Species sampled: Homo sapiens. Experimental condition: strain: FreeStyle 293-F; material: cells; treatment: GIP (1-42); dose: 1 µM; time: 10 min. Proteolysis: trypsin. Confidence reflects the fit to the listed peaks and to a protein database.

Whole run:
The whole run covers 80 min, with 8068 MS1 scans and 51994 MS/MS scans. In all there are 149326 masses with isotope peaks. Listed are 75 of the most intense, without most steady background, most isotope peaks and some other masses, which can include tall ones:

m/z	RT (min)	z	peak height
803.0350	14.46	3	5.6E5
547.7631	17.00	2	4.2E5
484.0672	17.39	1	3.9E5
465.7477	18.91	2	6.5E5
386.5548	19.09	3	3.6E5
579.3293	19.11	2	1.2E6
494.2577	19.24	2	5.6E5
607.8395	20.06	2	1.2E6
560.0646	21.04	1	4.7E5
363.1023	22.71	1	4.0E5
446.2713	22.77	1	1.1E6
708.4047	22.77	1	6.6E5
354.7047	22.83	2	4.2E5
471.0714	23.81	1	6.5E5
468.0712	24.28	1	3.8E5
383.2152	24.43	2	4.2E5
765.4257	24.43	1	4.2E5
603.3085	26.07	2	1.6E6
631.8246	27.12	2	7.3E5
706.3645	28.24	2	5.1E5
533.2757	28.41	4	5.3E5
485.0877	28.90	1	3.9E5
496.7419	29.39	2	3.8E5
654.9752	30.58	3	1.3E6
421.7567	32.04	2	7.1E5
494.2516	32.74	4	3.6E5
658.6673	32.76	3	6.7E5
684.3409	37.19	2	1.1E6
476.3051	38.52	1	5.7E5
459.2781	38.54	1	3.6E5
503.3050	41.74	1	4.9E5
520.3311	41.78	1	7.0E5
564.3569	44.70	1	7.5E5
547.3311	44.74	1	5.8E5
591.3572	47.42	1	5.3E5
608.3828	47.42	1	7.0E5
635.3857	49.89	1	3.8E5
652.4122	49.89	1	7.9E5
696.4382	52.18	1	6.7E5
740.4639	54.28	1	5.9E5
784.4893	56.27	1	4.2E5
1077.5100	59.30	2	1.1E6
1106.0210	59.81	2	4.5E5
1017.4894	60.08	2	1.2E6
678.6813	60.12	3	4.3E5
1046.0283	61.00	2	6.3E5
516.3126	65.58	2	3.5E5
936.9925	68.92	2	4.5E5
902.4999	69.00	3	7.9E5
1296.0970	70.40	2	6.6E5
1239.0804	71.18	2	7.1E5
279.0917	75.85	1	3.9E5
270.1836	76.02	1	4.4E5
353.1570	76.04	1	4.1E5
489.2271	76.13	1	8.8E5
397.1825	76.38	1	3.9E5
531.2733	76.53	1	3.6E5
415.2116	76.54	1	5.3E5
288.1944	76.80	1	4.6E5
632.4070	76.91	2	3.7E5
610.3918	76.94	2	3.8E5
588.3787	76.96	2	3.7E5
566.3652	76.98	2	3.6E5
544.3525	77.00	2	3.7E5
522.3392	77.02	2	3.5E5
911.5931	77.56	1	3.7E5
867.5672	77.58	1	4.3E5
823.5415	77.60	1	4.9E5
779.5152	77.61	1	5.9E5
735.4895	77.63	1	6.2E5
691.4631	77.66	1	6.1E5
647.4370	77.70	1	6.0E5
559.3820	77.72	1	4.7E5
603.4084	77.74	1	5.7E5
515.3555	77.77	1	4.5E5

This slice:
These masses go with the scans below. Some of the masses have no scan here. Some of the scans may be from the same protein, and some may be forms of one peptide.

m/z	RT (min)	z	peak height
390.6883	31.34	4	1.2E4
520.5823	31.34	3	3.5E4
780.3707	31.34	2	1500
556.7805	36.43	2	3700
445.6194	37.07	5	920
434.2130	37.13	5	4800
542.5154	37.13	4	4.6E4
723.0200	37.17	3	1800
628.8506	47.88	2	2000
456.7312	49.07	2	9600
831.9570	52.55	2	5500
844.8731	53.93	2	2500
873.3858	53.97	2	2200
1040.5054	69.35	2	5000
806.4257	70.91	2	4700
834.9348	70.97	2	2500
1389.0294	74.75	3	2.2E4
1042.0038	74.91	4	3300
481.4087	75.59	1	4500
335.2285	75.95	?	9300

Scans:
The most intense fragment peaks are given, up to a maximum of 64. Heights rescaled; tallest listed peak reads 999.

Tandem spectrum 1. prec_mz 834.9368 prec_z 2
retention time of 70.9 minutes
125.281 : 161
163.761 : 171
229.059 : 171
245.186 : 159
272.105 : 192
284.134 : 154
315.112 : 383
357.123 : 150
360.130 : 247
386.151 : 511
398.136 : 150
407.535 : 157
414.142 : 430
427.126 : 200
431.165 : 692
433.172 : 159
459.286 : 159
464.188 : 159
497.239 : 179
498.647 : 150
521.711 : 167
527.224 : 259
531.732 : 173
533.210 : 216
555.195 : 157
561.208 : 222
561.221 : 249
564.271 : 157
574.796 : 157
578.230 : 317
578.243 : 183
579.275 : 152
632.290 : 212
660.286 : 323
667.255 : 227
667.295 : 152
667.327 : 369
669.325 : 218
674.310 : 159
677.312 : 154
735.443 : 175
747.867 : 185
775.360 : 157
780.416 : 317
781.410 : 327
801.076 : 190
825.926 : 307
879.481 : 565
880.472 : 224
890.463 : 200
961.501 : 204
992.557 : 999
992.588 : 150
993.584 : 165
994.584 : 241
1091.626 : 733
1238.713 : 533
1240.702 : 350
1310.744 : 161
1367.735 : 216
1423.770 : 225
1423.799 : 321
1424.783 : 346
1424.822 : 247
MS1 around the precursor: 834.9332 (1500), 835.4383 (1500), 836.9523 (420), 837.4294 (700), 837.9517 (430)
Matches: {"(+57.02)-GMGGAFVLVLYDEIK": "very weak", "(+57.02)-GMGGAFVLVLYDELK": "very weak", "GM(+57.02)GGAFVLVLYDEIK": "very weak"}
Source protein: ADP/ATP translocase 2 (SLC25A5, P05141) (or a close relative), if the peptide is right
Matched peaks (best match):
360.130,b4
431.165,b5
578.243,b6
667.327,y5
677.312,b7
780.416,y6
825.926,precursor-H2O 2+
879.481,y7
992.557,y8
1091.626,y9
1238.713,y10
1423.770,y13
1424.783,y13 isotope

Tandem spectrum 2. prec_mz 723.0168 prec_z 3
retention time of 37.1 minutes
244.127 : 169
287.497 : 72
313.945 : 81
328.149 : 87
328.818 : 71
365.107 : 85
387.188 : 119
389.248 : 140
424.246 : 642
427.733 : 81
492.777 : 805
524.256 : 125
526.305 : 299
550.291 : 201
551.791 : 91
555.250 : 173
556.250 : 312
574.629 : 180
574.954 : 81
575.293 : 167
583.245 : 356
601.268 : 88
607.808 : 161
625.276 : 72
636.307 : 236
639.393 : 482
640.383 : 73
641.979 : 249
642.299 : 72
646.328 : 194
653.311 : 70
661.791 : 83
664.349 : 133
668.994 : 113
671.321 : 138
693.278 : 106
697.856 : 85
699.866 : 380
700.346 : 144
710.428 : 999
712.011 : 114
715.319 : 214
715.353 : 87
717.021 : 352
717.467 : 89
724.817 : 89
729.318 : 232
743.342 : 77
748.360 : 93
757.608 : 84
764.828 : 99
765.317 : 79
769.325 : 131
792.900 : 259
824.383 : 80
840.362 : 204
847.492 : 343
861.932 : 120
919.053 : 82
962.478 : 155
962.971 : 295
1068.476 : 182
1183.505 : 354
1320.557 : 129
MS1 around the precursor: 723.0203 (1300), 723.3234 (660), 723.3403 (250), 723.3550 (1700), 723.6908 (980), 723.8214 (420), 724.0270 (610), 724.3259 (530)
Matches: {"SGVSDHWALDDHHALHLTR": "very strong"}
Source protein: Methylcrotonoyl-CoA carboxylase beta chain, mitochondrial (MCCC2, Q9HCC0)
Matched peaks:
244.127,b3
389.248,y3
424.246,y7 2+
492.777,y8 2+
526.305,y4
550.291,y9 2+
555.250,a6
583.245,b6
607.808,y10 2+
639.393,y5
641.979,y16 3+
664.349,y11 2+
699.866,y12 2+
710.428,y6
717.021,precursor-H2O 3+
729.318,b13 2+
764.828,b14 2+
769.325,b7
792.900,y13 2+
840.362,b8
847.492,y7
962.478,y16 2+
1068.476,b10
1183.505,b11
1320.557,b12

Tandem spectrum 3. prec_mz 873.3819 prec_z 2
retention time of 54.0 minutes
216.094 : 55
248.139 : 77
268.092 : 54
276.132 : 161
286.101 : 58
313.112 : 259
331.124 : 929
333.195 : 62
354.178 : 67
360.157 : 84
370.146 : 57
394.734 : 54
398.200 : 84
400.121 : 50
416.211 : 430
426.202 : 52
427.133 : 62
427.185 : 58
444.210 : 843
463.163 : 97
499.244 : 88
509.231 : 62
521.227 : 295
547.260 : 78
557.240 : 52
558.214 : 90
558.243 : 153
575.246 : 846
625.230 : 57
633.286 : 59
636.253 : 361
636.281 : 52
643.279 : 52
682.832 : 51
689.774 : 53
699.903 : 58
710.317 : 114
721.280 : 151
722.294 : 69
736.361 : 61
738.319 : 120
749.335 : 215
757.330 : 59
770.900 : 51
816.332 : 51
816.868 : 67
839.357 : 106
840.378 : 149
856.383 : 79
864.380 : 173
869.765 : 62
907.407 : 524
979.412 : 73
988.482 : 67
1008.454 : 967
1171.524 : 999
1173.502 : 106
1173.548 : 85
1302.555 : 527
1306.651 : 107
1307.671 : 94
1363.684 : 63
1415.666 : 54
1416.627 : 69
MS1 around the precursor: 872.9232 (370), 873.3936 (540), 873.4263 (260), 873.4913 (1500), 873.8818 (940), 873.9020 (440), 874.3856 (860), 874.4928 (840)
Matches: {"(+57.02)-GTDIMYTGTLDC(+57.02)WR": "moderate"}
Source protein: ADP/ATP translocase 2 (SLC25A5, P05141), if the peptide is right
Matched peaks:
216.094,b2
313.112,b3-H2O
331.124,b3
360.157,internal DIM
416.211,a4
444.210,b4
521.227,y3
557.240,b5-H2O
575.246,b5
636.253,y4
749.335,y5
757.330,y12-NH3 2+
839.357,b7
864.380,precursor-H2O 2+
907.407,y7
979.412,b9-H2O
1008.454,y8
1171.524,y9
1302.555,y10

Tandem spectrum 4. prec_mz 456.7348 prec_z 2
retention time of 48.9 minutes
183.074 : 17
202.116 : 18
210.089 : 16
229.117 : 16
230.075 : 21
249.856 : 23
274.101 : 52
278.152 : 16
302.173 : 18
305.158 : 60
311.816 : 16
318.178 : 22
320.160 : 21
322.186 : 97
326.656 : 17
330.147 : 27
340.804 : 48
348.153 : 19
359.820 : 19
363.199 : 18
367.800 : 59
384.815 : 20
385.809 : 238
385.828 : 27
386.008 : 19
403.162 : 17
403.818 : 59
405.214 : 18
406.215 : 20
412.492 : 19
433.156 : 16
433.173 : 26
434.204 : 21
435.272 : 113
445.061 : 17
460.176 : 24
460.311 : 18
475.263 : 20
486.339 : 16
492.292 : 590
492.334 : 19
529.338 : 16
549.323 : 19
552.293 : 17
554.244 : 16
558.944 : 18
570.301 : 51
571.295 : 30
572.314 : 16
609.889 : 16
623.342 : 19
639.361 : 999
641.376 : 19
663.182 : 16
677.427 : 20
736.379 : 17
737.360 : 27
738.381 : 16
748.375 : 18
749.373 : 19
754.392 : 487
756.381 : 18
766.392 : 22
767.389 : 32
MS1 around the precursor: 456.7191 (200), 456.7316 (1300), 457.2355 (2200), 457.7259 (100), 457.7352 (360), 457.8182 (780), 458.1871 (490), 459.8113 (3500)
Matches: {"(+57.02)-TDFGIFR": "moderate"}
Source protein: Methylcrotonoyl-CoA carboxylase beta chain, mitochondrial (MCCC2, Q9HCC0), if the peptide is right
Matched peaks:
274.101,b2
305.158,y2-NH3
322.186,y2
403.162,b3-H2O
435.272,y3
460.176,b4-H2O
475.263,y4-NH3
492.292,y4
639.361,y5
736.379,y6-H2O
737.360,y6-NH3
754.392,y6

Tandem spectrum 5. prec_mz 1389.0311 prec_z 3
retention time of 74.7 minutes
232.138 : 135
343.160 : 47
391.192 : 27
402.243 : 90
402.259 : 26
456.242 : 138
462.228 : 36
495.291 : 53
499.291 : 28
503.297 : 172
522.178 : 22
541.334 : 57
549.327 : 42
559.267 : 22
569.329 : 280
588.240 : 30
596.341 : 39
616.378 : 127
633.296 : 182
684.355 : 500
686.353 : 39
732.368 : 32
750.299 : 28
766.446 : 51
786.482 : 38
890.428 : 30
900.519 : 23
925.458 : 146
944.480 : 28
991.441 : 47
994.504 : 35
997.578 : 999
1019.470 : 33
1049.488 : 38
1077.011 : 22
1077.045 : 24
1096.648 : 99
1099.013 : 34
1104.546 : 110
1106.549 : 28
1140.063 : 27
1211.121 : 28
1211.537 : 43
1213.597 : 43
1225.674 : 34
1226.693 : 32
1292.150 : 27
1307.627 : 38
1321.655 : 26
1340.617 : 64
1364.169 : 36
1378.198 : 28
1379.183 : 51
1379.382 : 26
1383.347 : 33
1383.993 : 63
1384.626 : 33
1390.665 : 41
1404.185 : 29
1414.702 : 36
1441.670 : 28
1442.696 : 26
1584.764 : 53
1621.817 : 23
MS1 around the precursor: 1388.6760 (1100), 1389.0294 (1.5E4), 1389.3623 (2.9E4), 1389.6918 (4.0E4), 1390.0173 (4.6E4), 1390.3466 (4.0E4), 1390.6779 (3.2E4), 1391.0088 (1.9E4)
Matches: {"IDNLIDPGSPFLELSQFAGYQLYDNEEVPGGGIITGIGR": "strong"}
Source protein: Methylcrotonoyl-CoA carboxylase beta chain, mitochondrial (MCCC2, Q9HCC0)
Matched peaks:
232.138,y2
343.160,b3
402.243,y4
456.242,b4
495.291,internal PGGGII
499.291,y11 2+
503.297,y5
522.178,internal YDNE
541.334,a5
569.329,b5
616.378,y6
684.355,b6
786.482,y8
900.519,y10
925.458,b9
994.504,y19 2+
997.578,y11
1096.648,y12
1104.546,y21 2+
1140.063,y22 2+
1213.597,y23 2+
1225.674,y13
1383.347,precursor-NH3 3+

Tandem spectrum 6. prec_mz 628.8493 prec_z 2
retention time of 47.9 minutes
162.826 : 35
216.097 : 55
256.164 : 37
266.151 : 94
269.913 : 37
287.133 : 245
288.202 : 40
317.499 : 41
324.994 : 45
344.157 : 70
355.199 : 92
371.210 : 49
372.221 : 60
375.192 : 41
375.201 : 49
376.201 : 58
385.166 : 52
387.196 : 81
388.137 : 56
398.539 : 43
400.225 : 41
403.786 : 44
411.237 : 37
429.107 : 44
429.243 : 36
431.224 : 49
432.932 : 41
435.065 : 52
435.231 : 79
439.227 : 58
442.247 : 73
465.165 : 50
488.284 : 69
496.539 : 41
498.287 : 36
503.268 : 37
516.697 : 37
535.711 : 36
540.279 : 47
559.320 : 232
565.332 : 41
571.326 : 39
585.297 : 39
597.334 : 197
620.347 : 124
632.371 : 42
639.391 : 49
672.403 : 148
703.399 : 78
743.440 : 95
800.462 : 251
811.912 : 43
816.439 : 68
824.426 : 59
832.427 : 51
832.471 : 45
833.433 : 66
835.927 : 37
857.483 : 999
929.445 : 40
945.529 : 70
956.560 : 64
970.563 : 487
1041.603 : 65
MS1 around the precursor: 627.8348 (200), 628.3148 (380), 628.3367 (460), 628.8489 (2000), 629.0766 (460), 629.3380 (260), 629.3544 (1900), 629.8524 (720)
Matches: {"GSAALGGALALAER": "very strong"}
Source protein: Mitotic-spindle organizing protein 2B (MZT2B, Q6NZ67)
Matched peaks:
216.097,b3
256.164,internal AAL
287.133,b4
372.221,y7 2+
375.201,y3
400.225,b5
429.243,y9 2+
439.227,b6-H2O
488.284,y4
559.320,y5
585.297,b8
620.347,precursor-NH3 2+
672.403,y6
743.440,y7
800.462,y8
857.483,y9
970.563,y10
1041.603,y11

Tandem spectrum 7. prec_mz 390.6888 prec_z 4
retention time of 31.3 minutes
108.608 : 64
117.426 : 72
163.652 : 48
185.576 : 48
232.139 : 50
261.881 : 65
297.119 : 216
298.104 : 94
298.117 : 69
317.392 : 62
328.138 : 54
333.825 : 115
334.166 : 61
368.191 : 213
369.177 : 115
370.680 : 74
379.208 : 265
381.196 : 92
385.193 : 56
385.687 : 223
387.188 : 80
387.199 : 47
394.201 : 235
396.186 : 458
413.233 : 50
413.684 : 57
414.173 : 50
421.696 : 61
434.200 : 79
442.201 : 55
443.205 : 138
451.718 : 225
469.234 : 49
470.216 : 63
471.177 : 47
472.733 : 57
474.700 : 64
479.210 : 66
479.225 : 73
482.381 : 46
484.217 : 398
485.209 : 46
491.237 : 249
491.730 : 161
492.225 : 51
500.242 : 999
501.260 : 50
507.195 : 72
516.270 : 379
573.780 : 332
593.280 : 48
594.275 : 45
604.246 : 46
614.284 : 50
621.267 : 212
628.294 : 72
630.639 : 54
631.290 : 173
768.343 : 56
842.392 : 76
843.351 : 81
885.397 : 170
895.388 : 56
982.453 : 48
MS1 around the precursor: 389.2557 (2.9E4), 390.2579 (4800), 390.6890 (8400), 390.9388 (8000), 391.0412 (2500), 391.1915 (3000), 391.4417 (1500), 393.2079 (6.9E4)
Matches: {"QADVFPDRDHFGR": "very strong"}
Source protein: Methylcrotonoyl-CoA carboxylase beta chain, mitochondrial (MCCC2, Q9HCC0)
Matched peaks:
232.139,y2
297.119,b3-H2O
298.104,b3-NH3
333.825,y8 3+
379.208,y3
385.193,y6-H2O 2+
385.687,y6-NH3 2+
394.201,y6 2+
396.186,b4-H2O
443.205,y7-NH3 2+
451.718,y7 2+
484.217,internal PDRD
491.237,y8-H2O 2+
491.730,y8-NH3 2+
500.242,y8 2+
516.270,y4
573.780,y9 2+
631.290,y5
768.343,internal PDRDHF
885.397,y7-NH3
982.453,y8-NH3

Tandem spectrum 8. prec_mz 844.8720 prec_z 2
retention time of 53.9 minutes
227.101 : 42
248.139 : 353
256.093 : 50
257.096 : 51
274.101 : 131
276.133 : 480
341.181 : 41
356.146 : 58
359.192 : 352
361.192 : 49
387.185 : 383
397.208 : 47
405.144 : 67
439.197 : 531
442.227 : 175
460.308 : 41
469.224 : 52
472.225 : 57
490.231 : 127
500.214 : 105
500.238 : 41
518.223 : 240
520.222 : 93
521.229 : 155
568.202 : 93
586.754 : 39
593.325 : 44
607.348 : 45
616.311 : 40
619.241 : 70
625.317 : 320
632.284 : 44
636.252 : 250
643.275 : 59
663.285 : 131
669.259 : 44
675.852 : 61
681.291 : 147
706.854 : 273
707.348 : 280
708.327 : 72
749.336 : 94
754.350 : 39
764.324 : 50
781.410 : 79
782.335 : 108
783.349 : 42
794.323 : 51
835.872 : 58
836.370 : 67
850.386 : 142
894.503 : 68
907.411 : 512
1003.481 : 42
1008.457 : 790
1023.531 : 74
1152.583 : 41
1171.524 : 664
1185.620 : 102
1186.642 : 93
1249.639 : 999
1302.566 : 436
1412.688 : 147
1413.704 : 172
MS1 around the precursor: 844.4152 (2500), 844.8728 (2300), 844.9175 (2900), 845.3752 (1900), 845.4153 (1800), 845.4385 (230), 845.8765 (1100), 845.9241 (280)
Matches: {"GTDIMYTGTLDC(+57.02)WR": "very strong"}
Source protein: ADP/ATP translocase 2 (SLC25A5, P05141)
Matched peaks:
256.093,b3-H2O
274.101,b3
359.192,a4
361.192,y2
387.185,b4
490.231,a5
500.214,b5-H2O
518.223,b5
521.229,y3
619.241,y4-NH3
636.252,y4
643.275,y10-NH3 2+
663.285,b6-H2O
681.291,b6
708.327,y11 2+
749.336,y5
764.324,b7-H2O
782.335,b7
835.872,precursor-H2O 2+
836.370,precursor-NH3 2+
850.386,y6
907.411,y7
1008.457,y8
1171.524,y9
1302.566,y10

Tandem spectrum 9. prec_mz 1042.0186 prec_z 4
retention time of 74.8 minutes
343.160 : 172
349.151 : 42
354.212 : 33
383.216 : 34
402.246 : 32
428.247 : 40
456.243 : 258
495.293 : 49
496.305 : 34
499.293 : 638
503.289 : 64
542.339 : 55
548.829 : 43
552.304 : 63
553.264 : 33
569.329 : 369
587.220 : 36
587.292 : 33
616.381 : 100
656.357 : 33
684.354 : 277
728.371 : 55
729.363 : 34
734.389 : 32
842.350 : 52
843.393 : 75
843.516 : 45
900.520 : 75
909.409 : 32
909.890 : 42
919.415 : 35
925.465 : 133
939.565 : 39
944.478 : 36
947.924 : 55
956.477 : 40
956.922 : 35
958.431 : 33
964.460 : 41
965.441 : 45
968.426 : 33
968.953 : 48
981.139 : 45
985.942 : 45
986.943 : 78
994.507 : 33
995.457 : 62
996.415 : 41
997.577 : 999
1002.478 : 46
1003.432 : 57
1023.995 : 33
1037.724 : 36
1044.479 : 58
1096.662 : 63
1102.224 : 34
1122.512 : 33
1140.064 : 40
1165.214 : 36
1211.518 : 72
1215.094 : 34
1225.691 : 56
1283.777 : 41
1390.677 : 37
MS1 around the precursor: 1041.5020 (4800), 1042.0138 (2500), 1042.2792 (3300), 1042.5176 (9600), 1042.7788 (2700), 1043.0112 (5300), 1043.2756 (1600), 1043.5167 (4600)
The same neutral mass as scan 5, in a different charge state and at about the same time. Recurring here: that scan's y6, y10, y11, y11 2+, y12, y13, y19 2+ and y22 2+.
Matches: {"IDNLIDPGSPFLELSQFAGYQLYDNEEVPGGGIITGIGR": "strong"}
Source protein: Methylcrotonoyl-CoA carboxylase beta chain, mitochondrial (MCCC2, Q9HCC0)
Matched peaks:
343.160,b3
349.151,internal GYQ
402.246,y4
428.247,a4
456.243,b4
495.293,internal PGGGII
499.293,y11 2+
503.289,y5
548.829,y12 2+
552.304,b5-NH3
569.329,b5
616.381,y6
656.357,a6
684.354,b6
843.516,y9
900.520,y10
925.465,b9
994.507,y19 2+
997.577,y11
1096.662,y12
1140.064,y22 2+
1225.691,y13

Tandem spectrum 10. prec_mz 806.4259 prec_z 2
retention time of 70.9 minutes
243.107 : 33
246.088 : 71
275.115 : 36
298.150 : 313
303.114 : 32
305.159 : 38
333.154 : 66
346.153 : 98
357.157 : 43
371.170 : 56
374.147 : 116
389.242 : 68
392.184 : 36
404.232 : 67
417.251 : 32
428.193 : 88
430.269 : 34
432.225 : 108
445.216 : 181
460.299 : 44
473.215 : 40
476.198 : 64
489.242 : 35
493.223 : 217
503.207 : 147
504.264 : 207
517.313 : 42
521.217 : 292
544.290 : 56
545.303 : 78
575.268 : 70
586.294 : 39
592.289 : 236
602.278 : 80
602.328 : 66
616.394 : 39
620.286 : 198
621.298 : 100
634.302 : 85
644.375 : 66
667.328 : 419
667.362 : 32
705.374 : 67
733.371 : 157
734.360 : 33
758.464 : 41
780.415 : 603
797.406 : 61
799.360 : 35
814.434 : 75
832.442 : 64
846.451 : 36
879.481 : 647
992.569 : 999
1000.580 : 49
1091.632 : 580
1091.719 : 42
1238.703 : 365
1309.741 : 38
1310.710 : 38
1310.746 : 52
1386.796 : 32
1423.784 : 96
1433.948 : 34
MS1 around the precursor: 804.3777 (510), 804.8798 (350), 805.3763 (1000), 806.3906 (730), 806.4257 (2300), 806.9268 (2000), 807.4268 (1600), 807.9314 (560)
Matches: {"GMGGAFVLVLYDEIK": "weak", "GMGGAFVLVLYDELK": "weak"}
Mass alone cannot separate the I and L versions.
Source protein: ADP/ATP translocase 2 (SLC25A5, P05141) (or a close relative)
Matched peaks (best match):
246.088,b3
275.115,a4
303.114,b4
333.154,internal GGAF
346.153,a5
374.147,b5
389.242,y3
392.184,internal LYD
493.223,a6
503.207,b6-H2O
504.264,y4
521.217,b6
592.289,a7
602.278,b7-H2O
620.286,b7
667.328,y5
705.374,a8
733.371,b8
780.415,y6
814.434,b9-H2O
832.442,b9
879.481,y7
992.569,y8
1091.632,y9
1238.703,y10
1309.741,y11
1310.746,y11 isotope
1423.784,y13

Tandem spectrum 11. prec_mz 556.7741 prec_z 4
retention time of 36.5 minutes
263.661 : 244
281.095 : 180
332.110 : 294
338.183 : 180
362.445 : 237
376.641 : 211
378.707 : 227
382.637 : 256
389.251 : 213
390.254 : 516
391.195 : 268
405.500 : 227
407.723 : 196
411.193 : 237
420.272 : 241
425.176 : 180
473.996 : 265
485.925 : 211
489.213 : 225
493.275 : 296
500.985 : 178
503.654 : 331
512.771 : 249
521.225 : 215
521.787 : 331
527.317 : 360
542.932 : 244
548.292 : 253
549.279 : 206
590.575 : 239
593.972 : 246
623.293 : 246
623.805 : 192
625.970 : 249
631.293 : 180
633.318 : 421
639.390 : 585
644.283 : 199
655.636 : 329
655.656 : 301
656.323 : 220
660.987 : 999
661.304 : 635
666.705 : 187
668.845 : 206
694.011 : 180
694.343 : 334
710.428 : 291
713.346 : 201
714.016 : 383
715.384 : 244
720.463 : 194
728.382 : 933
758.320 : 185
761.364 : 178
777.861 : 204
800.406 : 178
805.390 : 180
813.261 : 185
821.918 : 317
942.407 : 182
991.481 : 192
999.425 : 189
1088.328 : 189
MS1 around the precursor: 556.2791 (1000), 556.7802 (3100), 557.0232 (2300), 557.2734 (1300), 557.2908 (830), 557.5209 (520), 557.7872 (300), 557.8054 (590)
Matches: {"SGVSDHWALDDH(+57.02)HALHLTR": "very weak", "SGVSDHWALDDHH(+57.02)ALHLTR": "very weak"}
The site of the modification is ambiguous.
Source protein: Methylcrotonoyl-CoA carboxylase beta chain, mitochondrial (MCCC2, Q9HCC0), if the peptide is right
Matched peaks (best match):
263.661,y4 2+
389.251,y3
485.925,y12 3+
512.771,y8-NH3 2+
639.390,y5
660.987,y16 3+
694.011,y17 3+
694.343,y17 3+ isotope
710.428,y6
728.382,y12 2+

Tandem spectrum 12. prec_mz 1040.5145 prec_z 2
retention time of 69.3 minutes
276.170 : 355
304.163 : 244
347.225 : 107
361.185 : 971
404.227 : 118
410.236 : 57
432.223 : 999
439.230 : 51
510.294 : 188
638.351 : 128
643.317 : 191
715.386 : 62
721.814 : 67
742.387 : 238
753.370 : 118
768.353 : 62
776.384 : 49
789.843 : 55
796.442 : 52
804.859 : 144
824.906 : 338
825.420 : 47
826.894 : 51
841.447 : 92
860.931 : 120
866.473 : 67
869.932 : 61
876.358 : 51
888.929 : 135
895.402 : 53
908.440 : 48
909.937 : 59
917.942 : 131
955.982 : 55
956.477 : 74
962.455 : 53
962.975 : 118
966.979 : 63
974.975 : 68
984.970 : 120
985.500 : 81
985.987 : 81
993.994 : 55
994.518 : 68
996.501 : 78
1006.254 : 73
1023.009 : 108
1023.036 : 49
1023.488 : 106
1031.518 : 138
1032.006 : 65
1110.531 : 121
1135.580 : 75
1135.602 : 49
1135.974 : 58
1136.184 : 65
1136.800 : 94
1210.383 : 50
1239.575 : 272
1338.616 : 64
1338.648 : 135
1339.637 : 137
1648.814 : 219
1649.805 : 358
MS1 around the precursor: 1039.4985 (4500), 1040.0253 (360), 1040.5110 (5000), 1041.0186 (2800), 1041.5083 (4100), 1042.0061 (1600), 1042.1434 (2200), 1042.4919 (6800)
Matches: {"(+57.02)-VFGAPNVVEDEIDQYLSK": "strong"}
Source protein: Nuclear protein localization protein 4 homolog (NPLOC4, Q8TAT6)
Matched peaks:
276.170,a2
304.163,b2
347.225,y3
361.185,b3
404.227,a4
410.236,internal PNVV
432.223,b4
510.294,y4
638.351,y5
643.317,b6
742.387,b7
753.370,y6
776.384,y13 2+
824.906,y14 2+
841.447,b8
866.473,y7
888.929,y16 2+
962.455,y17 2+
1031.518,precursor-H2O 2+
1032.006,precursor-NH3 2+
1110.531,y9
1239.575,y10
1338.648,y11
1648.814,y14
1649.805,y14 isotope

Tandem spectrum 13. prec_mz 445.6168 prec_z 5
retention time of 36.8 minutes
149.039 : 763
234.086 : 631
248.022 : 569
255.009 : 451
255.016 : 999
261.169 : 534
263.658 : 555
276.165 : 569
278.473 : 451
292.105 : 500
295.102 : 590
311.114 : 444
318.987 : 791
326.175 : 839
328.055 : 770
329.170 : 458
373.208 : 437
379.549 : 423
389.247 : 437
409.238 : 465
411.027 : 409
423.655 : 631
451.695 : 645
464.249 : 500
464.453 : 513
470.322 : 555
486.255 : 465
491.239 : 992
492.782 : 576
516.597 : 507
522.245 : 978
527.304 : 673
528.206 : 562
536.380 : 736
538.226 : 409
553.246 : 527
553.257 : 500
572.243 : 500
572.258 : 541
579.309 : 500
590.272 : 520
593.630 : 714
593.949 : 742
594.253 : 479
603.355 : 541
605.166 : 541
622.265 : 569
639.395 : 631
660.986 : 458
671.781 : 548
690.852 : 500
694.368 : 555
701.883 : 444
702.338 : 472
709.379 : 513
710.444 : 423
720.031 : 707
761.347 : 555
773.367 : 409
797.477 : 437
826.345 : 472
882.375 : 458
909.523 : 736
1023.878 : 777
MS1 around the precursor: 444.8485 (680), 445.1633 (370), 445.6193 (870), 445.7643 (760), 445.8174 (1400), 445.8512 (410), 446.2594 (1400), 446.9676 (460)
Matches: {"(+57.02)-SGVSDHWALDDHHALHLTR": "very weak"}
Source protein: Methylcrotonoyl-CoA carboxylase beta chain, mitochondrial (MCCC2, Q9HCC0), if the peptide is right
Matched peaks:
263.658,y4 2+
276.165,y2
389.247,y3
492.782,y8 2+
622.265,b6-H2O
639.395,y5
690.852,y12-H2O 2+
710.444,y6
826.345,b7

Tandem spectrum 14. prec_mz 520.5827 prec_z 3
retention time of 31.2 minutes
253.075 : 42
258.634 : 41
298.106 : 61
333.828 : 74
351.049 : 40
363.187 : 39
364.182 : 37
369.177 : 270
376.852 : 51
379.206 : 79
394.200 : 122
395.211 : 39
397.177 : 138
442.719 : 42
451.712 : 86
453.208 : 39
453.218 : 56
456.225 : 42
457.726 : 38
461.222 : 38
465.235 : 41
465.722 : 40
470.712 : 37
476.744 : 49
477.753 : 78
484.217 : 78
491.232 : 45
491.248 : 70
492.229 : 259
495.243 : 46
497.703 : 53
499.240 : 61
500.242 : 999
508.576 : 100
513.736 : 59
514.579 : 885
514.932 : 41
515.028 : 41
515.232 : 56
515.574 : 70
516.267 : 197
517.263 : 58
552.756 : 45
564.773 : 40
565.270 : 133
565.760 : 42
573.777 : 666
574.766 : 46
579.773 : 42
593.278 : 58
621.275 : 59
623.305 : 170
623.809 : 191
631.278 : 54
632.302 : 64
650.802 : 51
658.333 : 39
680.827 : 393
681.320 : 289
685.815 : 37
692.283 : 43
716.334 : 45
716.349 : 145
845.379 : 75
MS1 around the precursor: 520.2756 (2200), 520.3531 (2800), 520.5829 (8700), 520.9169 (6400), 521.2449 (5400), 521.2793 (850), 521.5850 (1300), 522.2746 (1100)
Same neutral mass as scan 7, in a different charge state and at about the same time. The peaks in common include that scan's y3, y4, y6 2+, y7 2+, y8 2+ and y9 2+.
Matches: {"QADVFPDRDHFGR": "very strong"}
Source protein: Methylcrotonoyl-CoA carboxylase beta chain, mitochondrial (MCCC2, Q9HCC0)
Matched peaks:
258.634,y4 2+
298.106,b3-NH3
379.206,y3
394.200,y6 2+
397.177,b4-NH3
442.719,y7-H2O 2+
451.712,y7 2+
456.225,b8-H2O 2+
465.235,b8 2+
484.217,internal PDRD
491.232,y8-H2O 2+
499.240,y4-NH3
500.242,y8 2+
513.736,b9-H2O 2+
514.579,precursor-H2O 3+
516.267,y4
564.773,y9-H2O 2+
565.270,y9-NH3 2+
573.777,y9 2+
621.275,internal PDRDH
623.305,y10 2+
623.809,y10 2+ isotope
658.333,b6
680.827,y11 2+
716.349,y12 2+

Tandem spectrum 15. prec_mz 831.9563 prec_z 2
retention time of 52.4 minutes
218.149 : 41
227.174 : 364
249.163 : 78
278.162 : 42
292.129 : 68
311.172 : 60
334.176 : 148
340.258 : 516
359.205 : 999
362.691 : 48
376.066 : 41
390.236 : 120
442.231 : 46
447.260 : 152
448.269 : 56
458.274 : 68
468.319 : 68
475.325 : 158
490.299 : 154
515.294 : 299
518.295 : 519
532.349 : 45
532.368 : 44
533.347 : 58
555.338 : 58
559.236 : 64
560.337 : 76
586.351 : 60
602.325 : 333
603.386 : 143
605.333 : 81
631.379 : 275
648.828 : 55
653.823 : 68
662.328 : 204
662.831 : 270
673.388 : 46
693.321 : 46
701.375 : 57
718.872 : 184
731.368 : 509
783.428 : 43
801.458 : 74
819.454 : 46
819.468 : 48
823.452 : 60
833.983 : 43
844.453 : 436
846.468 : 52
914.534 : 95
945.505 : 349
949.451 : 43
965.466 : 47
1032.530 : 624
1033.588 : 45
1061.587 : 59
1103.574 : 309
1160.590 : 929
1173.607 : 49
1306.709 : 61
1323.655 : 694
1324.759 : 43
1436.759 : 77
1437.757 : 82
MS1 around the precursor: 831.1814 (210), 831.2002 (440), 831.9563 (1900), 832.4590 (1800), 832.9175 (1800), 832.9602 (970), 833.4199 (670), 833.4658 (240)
Matches: no reliable match

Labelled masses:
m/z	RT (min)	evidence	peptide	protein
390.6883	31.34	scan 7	QADVFPDRDHFGR	MCCC2
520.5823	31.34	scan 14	QADVFPDRDHFGR	MCCC2
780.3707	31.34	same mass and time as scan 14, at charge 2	QADVFPDRDHFGR	MCCC2
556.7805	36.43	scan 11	SGVSDHWALDDH(+57.02)HALHLTR (only a guess)	MCCC2, if the peptide is right
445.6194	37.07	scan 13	(+57.02)-SGVSDHWALDDHHALHLTR (only a guess)	MCCC2, if the peptide is right
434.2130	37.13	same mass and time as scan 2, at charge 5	SGVSDHWALDDHHALHLTR	MCCC2
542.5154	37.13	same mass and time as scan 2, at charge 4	SGVSDHWALDDHHALHLTR	MCCC2
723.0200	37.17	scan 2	SGVSDHWALDDHHALHLTR	MCCC2
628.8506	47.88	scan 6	GSAALGGALALAER	MZT2B
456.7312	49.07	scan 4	(+57.02)-TDFGIFR (uncertain)	MCCC2, if the peptide is right
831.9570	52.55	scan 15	not assigned	-
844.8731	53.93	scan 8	GTDIMYTGTLDC(+57.02)WR	SLC25A5
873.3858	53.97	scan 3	(+57.02)-GTDIMYTGTLDC(+57.02)WR (uncertain)	SLC25A5, if the peptide is right
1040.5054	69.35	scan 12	(+57.02)-VFGAPNVVEDEIDQYLSK	NPLOC4
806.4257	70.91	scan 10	GMGGAFVLVLYDEIK (I or L uncertain)	SLC25A5 (or a close relative)
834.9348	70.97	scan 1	(+57.02)-GMGGAFVLVLYDEIK (only a guess)	SLC25A5 (or a close relative), if the peptide is right
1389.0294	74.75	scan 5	IDNLIDPGSPFLELSQFAGYQLYDNEEVPGGGIITGIGR	MCCC2
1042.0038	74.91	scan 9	IDNLIDPGSPFLELSQFAGYQLYDNEEVPGGGIITGIGR	MCCC2
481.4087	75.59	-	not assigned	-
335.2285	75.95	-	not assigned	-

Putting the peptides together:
- Scans 2, 5, 7, 9 and 14: 3 peptides of Methylcrotonoyl-CoA carboxylase beta chain, mitochondrial (MCCC2, Q9HCC0). These scans cover residues 87-125, 181-193 and 270-288 of its 563 residues. Scans 4, 11 and 13 may belong here too.
- Scans 8 and 10: 2 peptides of ADP/ATP translocase 2 (SLC25A5, P05141). These scans cover residues 246-259 and 281-295 of its 298 residues. 1 of the peptides could also come from a close relative. Scans 1 and 3 may belong here too.